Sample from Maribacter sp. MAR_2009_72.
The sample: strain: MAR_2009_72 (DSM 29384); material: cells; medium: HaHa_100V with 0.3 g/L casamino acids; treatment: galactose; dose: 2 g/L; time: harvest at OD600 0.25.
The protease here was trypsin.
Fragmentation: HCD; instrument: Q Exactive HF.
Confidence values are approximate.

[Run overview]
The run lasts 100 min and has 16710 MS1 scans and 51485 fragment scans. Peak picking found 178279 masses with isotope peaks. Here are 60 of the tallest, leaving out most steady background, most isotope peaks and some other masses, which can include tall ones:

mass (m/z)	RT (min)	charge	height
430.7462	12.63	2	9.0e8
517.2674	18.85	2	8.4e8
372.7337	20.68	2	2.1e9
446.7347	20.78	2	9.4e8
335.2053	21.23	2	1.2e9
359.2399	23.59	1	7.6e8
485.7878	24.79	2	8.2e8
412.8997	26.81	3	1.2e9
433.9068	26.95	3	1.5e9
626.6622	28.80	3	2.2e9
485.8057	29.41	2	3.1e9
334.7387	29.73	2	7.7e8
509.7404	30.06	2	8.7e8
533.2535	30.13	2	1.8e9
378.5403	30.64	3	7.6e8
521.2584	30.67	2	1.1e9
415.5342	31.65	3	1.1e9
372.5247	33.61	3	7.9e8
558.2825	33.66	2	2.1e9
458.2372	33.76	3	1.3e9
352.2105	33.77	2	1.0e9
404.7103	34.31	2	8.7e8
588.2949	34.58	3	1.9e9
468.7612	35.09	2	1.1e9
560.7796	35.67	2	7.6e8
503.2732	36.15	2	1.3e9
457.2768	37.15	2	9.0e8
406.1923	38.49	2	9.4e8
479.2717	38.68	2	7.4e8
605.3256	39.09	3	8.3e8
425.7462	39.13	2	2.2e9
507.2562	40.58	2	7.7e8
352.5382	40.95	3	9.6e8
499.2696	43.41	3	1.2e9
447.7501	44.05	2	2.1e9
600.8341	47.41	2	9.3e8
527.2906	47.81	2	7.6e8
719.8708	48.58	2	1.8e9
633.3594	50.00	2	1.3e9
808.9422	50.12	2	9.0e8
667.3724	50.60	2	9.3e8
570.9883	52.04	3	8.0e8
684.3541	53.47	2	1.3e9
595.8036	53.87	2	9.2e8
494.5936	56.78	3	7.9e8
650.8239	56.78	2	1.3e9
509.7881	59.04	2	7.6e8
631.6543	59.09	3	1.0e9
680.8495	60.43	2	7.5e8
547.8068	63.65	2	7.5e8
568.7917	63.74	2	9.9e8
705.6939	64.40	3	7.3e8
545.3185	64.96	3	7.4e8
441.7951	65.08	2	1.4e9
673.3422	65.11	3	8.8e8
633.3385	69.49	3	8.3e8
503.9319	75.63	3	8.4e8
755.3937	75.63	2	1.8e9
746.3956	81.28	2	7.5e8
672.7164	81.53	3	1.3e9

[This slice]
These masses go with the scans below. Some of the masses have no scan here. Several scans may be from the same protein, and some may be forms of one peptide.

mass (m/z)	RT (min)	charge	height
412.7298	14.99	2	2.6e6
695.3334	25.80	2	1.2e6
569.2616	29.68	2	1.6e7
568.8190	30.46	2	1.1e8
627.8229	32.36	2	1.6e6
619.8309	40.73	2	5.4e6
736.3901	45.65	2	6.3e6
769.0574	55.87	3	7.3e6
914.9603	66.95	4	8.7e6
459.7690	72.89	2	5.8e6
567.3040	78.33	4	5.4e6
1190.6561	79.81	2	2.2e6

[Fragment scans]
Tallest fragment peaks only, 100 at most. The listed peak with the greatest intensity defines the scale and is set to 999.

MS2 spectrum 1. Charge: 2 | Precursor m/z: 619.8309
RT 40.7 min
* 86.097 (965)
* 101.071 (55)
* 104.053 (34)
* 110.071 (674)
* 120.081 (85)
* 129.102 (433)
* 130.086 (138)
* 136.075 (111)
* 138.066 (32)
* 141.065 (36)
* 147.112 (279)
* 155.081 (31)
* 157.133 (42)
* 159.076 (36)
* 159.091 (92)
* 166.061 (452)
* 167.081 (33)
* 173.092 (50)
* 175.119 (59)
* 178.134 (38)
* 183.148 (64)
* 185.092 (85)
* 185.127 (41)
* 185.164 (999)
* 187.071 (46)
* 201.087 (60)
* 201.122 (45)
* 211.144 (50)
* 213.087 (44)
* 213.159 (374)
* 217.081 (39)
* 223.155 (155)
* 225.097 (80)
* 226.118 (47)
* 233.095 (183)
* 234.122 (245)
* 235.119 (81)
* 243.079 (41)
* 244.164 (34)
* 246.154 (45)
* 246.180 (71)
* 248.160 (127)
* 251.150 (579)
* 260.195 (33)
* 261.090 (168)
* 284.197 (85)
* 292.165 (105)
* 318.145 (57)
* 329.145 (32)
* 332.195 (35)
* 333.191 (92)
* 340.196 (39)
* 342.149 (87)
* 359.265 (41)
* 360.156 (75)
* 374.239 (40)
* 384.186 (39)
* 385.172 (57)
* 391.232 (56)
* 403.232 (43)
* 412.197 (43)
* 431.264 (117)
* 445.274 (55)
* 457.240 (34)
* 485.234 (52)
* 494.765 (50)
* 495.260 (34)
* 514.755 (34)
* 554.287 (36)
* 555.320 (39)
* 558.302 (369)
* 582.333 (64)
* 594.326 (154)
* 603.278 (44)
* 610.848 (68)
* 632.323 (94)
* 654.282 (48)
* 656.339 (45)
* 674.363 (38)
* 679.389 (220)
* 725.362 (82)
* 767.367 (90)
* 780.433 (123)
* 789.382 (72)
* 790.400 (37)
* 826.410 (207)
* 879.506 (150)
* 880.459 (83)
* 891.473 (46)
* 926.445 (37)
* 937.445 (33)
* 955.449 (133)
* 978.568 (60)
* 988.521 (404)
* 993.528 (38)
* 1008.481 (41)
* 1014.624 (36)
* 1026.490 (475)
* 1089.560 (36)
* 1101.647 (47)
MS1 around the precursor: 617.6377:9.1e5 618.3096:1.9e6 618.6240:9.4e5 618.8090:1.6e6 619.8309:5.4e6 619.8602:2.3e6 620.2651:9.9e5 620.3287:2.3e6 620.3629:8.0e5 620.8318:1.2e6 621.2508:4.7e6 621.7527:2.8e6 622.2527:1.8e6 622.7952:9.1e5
Likeliest peptide: VIAETMYGNIK
Confidence: 0.90
Ions assigned: imm(L/I) 86.097; imm(M) 104.053; y1-H2O 129.102; y1-NH3 130.086; imm(Y) 136.075; y1 147.112; a2 185.164; b2 213.159; y2 260.195; b3 284.197; y3 374.239; y4 431.264; y5 594.326; y6 725.362; y7 826.410; y8-H2O 937.445; y8 955.449; y9-H2O 1008.481; y9 1026.490
Probable second peptide in the scan: HSSEVNLLLVK [z=2] - b2 225.097; y2 246.180; y3 359.265; b6 654.282; b7 767.367; b9 993.528; y9 1014.624; y10 1101.647

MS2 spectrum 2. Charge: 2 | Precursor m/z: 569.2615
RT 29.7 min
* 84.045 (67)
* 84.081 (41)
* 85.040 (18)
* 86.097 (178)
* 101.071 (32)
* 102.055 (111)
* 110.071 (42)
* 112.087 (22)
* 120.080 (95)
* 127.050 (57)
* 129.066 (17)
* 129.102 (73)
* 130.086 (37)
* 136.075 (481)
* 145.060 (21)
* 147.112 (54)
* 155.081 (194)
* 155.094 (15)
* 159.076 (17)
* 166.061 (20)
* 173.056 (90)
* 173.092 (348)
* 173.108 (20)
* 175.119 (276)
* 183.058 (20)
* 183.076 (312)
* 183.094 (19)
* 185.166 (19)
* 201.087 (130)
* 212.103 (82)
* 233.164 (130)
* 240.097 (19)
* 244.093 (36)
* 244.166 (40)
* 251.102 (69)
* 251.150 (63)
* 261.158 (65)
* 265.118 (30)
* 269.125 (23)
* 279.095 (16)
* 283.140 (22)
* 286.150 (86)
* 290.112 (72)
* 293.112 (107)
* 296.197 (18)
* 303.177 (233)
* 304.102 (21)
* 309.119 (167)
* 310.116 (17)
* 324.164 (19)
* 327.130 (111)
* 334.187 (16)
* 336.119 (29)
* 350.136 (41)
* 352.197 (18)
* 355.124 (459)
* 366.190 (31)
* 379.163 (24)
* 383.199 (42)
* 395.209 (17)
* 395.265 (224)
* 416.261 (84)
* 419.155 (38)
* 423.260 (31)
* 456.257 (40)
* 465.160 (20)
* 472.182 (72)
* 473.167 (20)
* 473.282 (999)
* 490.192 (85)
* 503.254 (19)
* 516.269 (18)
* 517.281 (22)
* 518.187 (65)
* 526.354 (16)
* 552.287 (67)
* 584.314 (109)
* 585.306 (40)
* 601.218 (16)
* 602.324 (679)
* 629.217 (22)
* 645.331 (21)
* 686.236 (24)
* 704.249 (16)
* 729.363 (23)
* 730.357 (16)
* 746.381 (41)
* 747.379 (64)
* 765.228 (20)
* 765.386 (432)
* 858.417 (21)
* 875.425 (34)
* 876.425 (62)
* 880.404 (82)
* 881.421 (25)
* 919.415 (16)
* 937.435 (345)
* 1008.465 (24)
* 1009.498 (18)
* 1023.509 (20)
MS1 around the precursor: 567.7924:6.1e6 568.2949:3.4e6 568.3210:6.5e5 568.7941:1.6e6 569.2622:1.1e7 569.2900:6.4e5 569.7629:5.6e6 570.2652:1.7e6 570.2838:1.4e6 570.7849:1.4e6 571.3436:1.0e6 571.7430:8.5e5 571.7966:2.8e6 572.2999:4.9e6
Likeliest peptide: EAGDYEGLQR
Confidence: 0.99
Ions assigned: imm(E-H2O) 84.045; imm(L/I) 86.097; imm(Q) 101.071; a1 102.055; imm(R-NH3) 112.087; int AG 129.066; imm(Y) 136.075; int GD-CO 145.060; int GD 173.056; a2 173.092; y1 175.119; b2-H2O 183.076; b2 201.087; b3-H2O 240.097; int AGD 244.093; int DY-CO 251.102; int YE-CO 265.118; int DY 279.095; y2-NH3 286.150; int YE 293.112; y2 303.177; int GDY 336.119; int YEG 350.136; b4-H2O 355.124; y6^2 383.199; y3 416.261; y4-NH3 456.257; int GDYE 465.160; y4 473.282; b5-H2O 518.187; y5-H2O 584.314; y5 602.324; b7-H2O 704.249; y6-H2O 747.379; y6 765.386; y8 937.435; y9 1008.465

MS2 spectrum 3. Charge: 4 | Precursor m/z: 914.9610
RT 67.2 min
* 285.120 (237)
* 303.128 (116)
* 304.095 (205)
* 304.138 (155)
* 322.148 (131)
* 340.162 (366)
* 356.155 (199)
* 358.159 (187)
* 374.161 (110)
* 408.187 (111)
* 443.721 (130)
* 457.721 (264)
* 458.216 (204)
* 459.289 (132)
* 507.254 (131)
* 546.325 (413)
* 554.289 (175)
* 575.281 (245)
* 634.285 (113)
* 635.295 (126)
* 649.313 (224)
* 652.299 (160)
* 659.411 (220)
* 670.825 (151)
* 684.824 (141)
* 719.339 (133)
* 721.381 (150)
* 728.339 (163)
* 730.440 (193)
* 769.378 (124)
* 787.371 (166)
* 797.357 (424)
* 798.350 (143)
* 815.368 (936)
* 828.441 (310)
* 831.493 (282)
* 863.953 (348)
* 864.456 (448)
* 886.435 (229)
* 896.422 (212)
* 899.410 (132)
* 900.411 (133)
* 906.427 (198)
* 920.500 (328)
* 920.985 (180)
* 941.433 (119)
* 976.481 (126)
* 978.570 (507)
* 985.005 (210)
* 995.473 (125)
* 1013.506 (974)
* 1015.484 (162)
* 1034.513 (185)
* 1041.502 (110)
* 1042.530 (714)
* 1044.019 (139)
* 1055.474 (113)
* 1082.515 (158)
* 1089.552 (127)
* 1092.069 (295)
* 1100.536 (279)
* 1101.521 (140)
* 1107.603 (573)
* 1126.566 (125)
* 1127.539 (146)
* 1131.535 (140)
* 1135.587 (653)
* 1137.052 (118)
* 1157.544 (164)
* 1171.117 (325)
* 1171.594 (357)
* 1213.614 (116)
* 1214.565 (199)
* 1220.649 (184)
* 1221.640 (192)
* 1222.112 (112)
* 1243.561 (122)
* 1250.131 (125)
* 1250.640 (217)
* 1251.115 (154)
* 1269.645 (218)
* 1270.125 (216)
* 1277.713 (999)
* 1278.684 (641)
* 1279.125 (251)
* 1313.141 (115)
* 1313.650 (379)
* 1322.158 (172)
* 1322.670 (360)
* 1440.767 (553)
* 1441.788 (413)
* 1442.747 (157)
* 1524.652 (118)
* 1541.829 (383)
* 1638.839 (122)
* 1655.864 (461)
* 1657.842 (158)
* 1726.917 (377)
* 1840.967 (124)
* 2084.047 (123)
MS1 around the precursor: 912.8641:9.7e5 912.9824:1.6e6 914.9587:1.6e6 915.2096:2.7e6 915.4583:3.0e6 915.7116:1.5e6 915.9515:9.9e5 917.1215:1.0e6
Likeliest peptide: TTHPAGSYVVSGGTASVDELANTYGLEFTALSSKPK as its M+1 isotope
Confidence: 0.99
Ions assigned: int SGGT 303.128; b3-H2O 322.148; b3 340.162; int DEL 358.159; b8^2 408.187; b9^2 457.721; y4 459.289; b10^2 507.254; y5 546.325; int PAGSYV 575.281; b7-H2O 634.285; b14-H2O^2 649.313; b7 652.299; y6 659.411; b15-H2O^2 684.824; b16-H2O^2 728.339; y7 730.440; a8 787.371; b8-H2O 797.357; b8 815.368; y15^2 828.441; y8 831.493; y16^2 863.953; y16^2 iso1 864.456; b9-H2O 896.422; y17^2 920.500; y9 978.570; y18^2 985.005; b10 1013.506; y19^2 1042.530; b11-H2O 1082.515; y20^2 1092.069; b11 1100.536; y10 1107.603; y21-H2O^2 1126.566; y21^2 1135.587; b12 1157.544; y22^2 1171.117; b13 1214.565; y23^2 1221.640; y24^2 1250.131; y24^2 iso1 1250.640; y25-H2O^2 1269.645; y25-NH3^2 1270.125; y12 1277.713; y26-H2O^2 1313.141; y26-NH3^2 1313.650; y26^2 1322.158; y26^2 iso1 1322.670; y13 1440.767; y14 1541.829; y15-NH3 1638.839; y15 1655.864; y16 1726.917; y19 2084.047

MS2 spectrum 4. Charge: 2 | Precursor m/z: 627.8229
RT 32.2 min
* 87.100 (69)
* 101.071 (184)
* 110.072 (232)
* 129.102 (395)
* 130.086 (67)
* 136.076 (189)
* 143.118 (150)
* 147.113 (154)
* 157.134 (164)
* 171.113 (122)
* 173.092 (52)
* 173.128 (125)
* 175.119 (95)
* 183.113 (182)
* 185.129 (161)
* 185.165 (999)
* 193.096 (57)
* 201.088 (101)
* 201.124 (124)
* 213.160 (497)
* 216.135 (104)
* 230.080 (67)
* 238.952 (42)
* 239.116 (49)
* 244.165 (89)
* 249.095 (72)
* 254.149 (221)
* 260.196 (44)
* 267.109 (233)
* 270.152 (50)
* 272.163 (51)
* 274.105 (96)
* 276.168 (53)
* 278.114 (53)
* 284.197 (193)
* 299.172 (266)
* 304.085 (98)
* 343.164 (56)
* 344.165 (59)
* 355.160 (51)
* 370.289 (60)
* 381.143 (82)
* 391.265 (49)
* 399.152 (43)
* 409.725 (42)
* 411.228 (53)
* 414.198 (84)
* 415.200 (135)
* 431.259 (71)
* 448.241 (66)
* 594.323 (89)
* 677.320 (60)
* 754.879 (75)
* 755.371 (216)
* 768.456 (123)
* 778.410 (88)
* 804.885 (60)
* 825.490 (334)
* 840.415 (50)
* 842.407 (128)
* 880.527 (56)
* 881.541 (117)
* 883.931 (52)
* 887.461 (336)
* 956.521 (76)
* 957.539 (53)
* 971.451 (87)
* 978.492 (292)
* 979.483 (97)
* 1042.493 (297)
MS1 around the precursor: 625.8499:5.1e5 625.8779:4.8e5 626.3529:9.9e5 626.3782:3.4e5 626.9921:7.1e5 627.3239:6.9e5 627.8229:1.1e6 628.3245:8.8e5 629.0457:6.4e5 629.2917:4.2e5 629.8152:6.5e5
Against scan 1, the neutral mass is about 15.98 Da heavier. Shared peaks include that scan's b2, b3, y1, y2, y4 and y5. Moved by the same mass: that scan's y7 to 842.407, y8 to 971.451, y9 to 1042.493.
Likeliest peptide: VIAETM[Oxidation]YGNIK
Confidence: 0.99
Ions assigned: y1-H2O 129.102; y1-NH3 130.086; imm(Y) 136.076; y1 147.113; a2 185.165; b2 213.160; y2 260.196; b3 284.197; y4 431.259; y5 594.323; y7-CH4SO 778.410; y7 842.407; y8 971.451; y9-CH4SO 978.492; y9 1042.493

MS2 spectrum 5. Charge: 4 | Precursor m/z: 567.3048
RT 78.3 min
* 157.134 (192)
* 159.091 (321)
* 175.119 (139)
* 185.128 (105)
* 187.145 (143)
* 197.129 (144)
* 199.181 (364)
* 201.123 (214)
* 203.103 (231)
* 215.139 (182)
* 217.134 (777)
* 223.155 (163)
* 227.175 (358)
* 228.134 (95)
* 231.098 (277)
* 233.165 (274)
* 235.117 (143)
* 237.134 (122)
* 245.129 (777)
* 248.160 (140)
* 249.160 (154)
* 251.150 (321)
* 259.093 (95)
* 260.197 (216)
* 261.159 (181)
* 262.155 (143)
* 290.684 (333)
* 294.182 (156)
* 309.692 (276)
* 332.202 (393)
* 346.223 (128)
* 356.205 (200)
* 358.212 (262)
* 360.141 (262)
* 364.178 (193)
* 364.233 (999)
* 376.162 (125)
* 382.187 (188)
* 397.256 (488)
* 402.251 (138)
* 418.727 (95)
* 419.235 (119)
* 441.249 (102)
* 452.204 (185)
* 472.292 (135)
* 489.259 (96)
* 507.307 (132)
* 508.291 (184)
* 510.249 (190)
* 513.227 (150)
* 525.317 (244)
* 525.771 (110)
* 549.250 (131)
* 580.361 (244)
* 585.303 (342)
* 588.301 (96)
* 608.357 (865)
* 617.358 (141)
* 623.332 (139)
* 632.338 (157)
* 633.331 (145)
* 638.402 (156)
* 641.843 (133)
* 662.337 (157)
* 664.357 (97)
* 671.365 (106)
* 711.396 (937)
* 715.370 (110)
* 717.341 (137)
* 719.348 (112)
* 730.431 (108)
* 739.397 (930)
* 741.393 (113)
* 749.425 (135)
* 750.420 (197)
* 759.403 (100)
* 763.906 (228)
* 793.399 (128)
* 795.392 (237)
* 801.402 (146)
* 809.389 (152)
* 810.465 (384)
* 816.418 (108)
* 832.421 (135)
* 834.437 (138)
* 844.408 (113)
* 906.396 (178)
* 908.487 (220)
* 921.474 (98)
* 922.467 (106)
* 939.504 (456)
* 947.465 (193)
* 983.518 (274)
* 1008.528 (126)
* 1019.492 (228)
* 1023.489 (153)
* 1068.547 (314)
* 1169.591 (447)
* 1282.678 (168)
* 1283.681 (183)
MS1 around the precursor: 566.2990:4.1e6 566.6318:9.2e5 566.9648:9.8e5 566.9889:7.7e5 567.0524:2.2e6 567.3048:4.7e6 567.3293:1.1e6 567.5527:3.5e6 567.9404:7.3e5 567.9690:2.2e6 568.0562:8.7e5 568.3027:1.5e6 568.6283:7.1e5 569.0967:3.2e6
Likeliest peptide: LLHPFMPFLTEEVWQHIK as its M+1 isotope
Confidence: 0.99
Ions assigned: imm(W) 159.091; int LT-CO 187.145; int LT-H2O 197.129; a2 199.181; int TE-CO 203.103; int LT 215.139; int PF-CO 217.134; int LH-CO 223.155; b2 227.175; int TE 231.098; int FL-CO 233.165; int HP 235.117; int PF 245.129; int LH 251.150; int EE 259.093; y2 260.197; int FL 261.159; b3-H2O 346.223; y5^2 356.205; int PFL 358.212; int TEE 360.141; b3 364.233; int HPF 382.187; y3 397.256; b7^2 418.727; int WQH 452.204; y4-H2O 507.307; y4-NH3 508.291; int HPFM 513.227; y4 525.317; y8-H2O^2 525.771; a5 580.361; y9^2 585.303; int PFLTE 588.301; b5 608.357; y10-NH3^2 633.331; y10^2 641.843; y5 711.396; y11^2 715.370; int PFLTEE 717.341; b6 739.397; y12^2 763.906; y6 810.465; y7-NH3 922.467; y7 939.504; b8 983.518; y8 1068.547; y9 1169.591; y10 1282.678; y10 iso1 1283.681

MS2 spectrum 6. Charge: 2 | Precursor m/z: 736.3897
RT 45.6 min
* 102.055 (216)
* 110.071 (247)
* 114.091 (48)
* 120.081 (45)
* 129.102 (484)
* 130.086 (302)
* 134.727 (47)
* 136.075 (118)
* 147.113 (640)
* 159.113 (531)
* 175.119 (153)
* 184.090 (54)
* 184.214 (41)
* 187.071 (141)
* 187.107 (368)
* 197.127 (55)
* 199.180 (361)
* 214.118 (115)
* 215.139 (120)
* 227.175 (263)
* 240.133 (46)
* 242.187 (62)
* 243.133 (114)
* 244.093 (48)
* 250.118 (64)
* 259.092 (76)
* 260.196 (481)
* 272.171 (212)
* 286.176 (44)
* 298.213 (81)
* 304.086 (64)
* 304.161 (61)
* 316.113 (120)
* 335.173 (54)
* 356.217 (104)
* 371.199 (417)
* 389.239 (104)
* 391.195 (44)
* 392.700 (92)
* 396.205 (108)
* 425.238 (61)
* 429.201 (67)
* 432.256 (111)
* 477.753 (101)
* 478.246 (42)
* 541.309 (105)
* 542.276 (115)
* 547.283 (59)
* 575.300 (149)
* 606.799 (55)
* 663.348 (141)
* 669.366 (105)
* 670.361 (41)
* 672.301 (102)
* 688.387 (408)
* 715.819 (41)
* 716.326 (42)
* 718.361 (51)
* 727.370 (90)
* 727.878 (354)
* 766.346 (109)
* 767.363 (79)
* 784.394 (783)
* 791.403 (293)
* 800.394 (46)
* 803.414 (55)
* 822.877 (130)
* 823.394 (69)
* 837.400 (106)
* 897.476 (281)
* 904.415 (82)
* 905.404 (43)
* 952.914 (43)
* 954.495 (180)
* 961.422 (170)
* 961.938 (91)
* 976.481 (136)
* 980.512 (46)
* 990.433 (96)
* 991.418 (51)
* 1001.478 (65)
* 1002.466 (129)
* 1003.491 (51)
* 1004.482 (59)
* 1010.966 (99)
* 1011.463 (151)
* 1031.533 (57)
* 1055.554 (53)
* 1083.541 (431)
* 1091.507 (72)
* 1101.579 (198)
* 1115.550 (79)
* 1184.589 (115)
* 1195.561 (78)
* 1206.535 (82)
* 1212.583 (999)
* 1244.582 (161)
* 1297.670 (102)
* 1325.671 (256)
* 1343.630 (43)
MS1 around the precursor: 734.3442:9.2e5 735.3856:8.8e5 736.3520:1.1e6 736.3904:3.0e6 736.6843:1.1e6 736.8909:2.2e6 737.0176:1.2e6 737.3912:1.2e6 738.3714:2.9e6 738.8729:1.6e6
Likeliest peptide: RVDGIQDLGEEIK
Confidence: 0.99
Ions assigned: imm(E) 102.055; y1-H2O 129.102; y1-NH3 130.086; y1 147.113; int GE 187.071; int EI-CO 215.139; y2-H2O 242.187; int EI 243.133; int QD 244.093; int EE 259.092; y2 260.196; int GEE 316.113; b3 371.199; y3 389.239; b7^2 392.700; b9^2 477.753; b5 541.309; b10^2 542.276; y5 575.300; b11^2 606.799; b6 669.366; y6 688.387; prec-NH3^2 727.878; b7-NH3 767.363; b7 784.394; y7 803.414; b8 897.476; b9 954.495; a10 1055.554; b10 1083.541; y10 1101.579; a11 1184.589; b11-NH3 1195.561; b11 1212.583; y12-H2O 1297.670; b12 1325.671

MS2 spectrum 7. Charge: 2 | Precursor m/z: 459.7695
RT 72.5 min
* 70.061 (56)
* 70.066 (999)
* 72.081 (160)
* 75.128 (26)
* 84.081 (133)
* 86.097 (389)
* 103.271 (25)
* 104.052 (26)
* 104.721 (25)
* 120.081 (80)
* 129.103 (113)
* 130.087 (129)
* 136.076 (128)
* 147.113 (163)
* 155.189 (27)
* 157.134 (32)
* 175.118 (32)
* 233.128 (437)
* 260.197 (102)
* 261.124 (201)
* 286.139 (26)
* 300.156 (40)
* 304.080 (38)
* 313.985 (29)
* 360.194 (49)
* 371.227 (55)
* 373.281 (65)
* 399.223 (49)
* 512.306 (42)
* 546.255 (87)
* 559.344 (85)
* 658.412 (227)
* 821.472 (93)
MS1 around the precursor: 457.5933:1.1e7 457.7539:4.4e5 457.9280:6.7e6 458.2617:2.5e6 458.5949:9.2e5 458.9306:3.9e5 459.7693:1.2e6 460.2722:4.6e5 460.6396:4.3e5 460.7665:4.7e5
Likeliest peptide: IDAVM[Oxidation]LLK
Confidence: 0.80
Source protein: alpha-L-fucosidase (SAMN05192540_3924, A0A1H4UVR4, Maribacter dokdonensis), if the peptide is right
Ions assigned: imm(V) 72.081; imm(K-NH3) 84.081; imm(L/I) 86.097; imm(M) 104.052; y1-H2O 129.103; y1-NH3 130.087; y1 147.113; y2 260.197; int DAV 286.139; b3 300.156; int VM[Oxidation]L 360.194; a4 371.227; y3 373.281; b4 399.223; b5 546.255

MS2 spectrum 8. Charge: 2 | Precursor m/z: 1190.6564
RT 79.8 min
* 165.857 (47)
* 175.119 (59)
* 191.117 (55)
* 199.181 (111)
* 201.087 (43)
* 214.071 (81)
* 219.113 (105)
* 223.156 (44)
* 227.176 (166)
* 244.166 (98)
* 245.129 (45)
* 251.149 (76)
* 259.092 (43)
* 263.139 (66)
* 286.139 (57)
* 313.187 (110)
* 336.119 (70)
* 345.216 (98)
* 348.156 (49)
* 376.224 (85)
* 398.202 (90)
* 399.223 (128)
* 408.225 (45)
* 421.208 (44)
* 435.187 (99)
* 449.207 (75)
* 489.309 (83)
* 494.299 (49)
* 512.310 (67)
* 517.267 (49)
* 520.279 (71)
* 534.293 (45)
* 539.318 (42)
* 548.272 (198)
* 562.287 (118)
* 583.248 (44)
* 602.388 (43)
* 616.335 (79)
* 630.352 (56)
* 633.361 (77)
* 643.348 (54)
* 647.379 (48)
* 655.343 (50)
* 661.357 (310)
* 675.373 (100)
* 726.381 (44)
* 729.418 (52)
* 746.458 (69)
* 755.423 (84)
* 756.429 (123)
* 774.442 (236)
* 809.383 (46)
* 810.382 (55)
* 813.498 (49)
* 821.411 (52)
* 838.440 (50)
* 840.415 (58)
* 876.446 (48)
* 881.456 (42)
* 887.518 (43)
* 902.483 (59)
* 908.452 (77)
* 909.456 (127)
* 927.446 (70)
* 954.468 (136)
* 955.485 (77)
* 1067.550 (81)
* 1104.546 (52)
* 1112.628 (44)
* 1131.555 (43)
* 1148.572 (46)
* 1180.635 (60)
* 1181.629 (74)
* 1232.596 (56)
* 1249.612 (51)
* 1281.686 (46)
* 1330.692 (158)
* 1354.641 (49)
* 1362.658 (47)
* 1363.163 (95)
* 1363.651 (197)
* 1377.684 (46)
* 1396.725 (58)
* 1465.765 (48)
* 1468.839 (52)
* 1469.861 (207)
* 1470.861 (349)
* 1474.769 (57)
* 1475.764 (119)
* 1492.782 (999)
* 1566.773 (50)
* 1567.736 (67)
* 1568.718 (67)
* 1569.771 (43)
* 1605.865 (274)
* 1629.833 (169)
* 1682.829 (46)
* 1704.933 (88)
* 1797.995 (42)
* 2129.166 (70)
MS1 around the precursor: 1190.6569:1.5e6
Likeliest peptide: ILLGDYVLPNTLINNAYFTPK as its M+1 isotope
Confidence: 0.99
Ions assigned: a2 199.181; b2 227.176; y2 244.166; int LGD 286.139; int GDY 336.119; y3 345.216; int YVL 376.224; int LLGD 399.223; int GDYV 435.187; int LGDY 449.207; b5-H2O 494.299; b5 512.310; int PNTLI 539.318; a6 647.379; y5 655.343; b6 675.373; y6 726.381; b7-H2O 756.429; b7 774.442; b8 887.518; y8 954.468; y9 1067.550; y10 1180.635; prec-NH3^2 1181.629; y11 1281.686; y13-H2O 1474.769; y13-NH3 1475.764; y13 1492.782; y14 1605.865; y15 1704.933

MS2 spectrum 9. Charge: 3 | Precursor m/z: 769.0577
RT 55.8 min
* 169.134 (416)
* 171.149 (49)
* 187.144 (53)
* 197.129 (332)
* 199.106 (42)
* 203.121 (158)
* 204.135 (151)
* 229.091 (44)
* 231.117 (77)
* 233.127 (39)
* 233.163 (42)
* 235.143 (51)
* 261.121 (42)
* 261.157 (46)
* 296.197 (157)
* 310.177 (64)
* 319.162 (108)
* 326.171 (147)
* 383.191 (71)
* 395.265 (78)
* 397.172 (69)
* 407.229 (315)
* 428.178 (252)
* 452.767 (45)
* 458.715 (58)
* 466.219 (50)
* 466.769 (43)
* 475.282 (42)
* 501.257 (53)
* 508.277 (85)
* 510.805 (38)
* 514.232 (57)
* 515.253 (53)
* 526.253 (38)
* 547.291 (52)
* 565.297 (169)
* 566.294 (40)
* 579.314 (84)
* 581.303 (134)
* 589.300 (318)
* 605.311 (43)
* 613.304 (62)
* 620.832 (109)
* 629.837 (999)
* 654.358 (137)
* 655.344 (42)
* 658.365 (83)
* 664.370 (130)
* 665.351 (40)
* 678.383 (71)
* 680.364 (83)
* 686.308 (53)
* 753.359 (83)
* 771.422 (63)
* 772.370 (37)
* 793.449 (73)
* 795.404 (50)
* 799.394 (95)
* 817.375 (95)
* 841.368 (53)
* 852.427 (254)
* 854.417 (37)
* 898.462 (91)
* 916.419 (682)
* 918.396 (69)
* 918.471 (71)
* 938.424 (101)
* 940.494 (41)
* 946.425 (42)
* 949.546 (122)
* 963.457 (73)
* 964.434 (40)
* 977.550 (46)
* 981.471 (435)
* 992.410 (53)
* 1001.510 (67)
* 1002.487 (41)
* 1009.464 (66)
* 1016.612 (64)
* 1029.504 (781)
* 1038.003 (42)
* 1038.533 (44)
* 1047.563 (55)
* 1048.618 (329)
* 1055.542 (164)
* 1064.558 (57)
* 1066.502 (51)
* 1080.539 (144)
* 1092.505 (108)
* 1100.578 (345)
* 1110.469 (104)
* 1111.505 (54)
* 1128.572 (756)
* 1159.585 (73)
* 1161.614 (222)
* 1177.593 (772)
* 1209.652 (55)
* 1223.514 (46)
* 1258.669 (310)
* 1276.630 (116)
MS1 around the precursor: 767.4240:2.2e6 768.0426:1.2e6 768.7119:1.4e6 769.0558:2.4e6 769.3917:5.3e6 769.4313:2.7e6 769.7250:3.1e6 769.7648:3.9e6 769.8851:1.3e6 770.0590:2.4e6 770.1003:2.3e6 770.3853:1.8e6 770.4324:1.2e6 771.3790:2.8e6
Likeliest peptide: MVVDREGEIVPVEGMVGTPYK
Confidence: 0.99
Ions assigned: int VP-CO 169.134; int VP 197.129; int TP 199.106; a2 203.121; b2 231.117; int PY-CO 233.127; int PY 261.121; int VPV 296.197; y2 310.177; int PVE 326.171; int PVEG 383.191; y3 407.229; b8^2 458.715; y4 508.277; int PVEGM 514.232; b9^2 515.253; y5-H2O 547.291; y5 565.297; y11^2 589.300; int PVEGMV 613.304; y6 664.370; y7 795.404; y8 852.427; b8 916.419; y9-H2O 963.457; y9 981.471; a9 1001.510; b9 1029.504; y10 1080.539; a10 1100.578; b10 1128.572; y11-H2O 1159.585; y11 1177.593

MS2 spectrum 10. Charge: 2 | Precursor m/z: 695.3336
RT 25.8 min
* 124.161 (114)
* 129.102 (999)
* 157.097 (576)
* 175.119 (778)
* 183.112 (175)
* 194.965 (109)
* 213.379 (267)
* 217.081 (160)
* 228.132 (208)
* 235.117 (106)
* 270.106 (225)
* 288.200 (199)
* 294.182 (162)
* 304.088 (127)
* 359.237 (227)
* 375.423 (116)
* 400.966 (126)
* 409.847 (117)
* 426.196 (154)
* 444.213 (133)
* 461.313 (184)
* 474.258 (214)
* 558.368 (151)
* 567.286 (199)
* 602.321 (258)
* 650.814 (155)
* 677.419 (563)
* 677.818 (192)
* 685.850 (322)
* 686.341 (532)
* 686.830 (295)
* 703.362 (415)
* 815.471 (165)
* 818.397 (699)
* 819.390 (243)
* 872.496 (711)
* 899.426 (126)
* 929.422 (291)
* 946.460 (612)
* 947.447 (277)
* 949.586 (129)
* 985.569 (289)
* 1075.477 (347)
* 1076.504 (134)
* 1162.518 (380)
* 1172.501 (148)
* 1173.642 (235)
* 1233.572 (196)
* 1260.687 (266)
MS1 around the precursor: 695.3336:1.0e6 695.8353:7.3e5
Likeliest peptide: GVASEQDTQDAIR
Confidence: 0.99
Ions assigned: a2 129.102; b2 157.097; y1 175.119; int SE 217.081; b3 228.132; y2 288.200; y3 359.237; b5-H2O 426.196; b5 444.213; y4 474.258; y5 602.321; prec-H2O^2 686.341; prec-NH3^2 686.830; y6 703.362; y7 818.397; y8-NH3 929.422; y8 946.460; y9 1075.477; y10 1162.518; y11 1233.572

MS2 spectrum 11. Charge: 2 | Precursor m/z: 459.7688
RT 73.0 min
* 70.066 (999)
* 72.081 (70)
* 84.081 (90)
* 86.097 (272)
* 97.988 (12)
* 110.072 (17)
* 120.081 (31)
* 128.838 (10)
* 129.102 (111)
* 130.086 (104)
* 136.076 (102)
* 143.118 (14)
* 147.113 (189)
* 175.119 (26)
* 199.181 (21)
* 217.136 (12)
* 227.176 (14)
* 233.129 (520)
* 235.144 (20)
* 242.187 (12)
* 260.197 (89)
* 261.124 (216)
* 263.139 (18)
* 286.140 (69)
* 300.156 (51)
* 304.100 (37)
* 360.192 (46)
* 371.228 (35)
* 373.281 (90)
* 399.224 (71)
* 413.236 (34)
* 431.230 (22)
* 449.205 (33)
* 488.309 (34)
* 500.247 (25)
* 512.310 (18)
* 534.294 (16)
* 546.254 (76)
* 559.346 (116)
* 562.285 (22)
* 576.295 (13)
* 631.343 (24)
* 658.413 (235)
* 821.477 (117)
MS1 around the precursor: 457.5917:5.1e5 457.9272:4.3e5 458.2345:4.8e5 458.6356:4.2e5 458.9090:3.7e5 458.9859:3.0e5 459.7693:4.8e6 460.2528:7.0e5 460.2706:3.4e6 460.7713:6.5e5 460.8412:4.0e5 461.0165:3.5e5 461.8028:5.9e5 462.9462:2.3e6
Likeliest peptide: IDAVM[Oxidation]LLK
Confidence: 0.75
Source protein: alpha-L-fucosidase (SAMN05192540_3924, A0A1H4UVR4, Maribacter dokdonensis), if the peptide is right
Ions assigned: imm(V) 72.081; imm(K-NH3) 84.081; imm(L/I) 86.097; y1-H2O 129.102; y1-NH3 130.086; y1 147.113; y2-H2O 242.187; y2 260.197; int DAV 286.140; b3 300.156; a4 371.228; y3 373.281; b4 399.224; int AVM[Oxidation]L 431.230; b5 546.254

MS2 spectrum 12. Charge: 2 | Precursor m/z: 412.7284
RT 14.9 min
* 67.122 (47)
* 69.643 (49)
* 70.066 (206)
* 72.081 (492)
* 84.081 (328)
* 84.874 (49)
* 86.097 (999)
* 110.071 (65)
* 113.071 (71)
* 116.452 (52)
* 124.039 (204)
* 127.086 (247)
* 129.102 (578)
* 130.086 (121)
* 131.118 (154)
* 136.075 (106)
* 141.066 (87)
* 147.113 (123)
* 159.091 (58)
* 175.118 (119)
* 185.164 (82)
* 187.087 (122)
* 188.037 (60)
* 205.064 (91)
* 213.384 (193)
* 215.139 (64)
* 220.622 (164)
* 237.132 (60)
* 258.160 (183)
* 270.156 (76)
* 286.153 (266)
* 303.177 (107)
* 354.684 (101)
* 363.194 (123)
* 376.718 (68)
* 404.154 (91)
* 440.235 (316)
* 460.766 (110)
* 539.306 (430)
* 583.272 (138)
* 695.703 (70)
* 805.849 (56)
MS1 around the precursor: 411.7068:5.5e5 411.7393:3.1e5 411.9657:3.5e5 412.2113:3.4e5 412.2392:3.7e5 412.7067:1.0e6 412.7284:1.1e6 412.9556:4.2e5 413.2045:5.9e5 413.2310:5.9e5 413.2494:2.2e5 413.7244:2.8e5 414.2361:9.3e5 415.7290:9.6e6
Likeliest peptide: VWVHGAR
Confidence: 0.85
Ions assigned: imm(V) 72.081; imm(H) 110.071; imm(W) 159.091; y1 175.118; y4^2 220.622; a2 258.160; y5^2 270.156; b2 286.153; y3 303.177; y6-NH3^2 354.684; y6^2 363.194; y4 440.235; y5 539.306

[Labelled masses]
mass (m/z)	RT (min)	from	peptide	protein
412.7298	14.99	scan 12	VWVHGAR	-
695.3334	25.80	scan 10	GVASEQDTQDAIR	-
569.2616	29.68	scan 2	EAGDYEGLQR	-
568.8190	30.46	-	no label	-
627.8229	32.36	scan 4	VIAETM[Oxidation]YGNIK	-
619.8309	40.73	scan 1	VIAETMYGNIK	-
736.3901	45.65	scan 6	RVDGIQDLGEEIK	-
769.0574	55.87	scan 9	MVVDREGEIVPVEGMVGTPYK	-
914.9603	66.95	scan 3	TTHPAGSYVVSGGTASVDELANTYGLEFTALSSKPK as its M+1 isotope	-
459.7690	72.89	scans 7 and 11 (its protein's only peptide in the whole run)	IDAVM[Oxidation]LLK (uncertain)	alpha-L-fucosidase (A0A1H4UVR4), if the peptide is right (rests on one peptide)
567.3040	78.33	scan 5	LLHPFMPFLTEEVWQHIK as its M+1 isotope	-
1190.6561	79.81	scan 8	ILLGDYVLPNTLINNAYFTPK as its M+1 isotope	-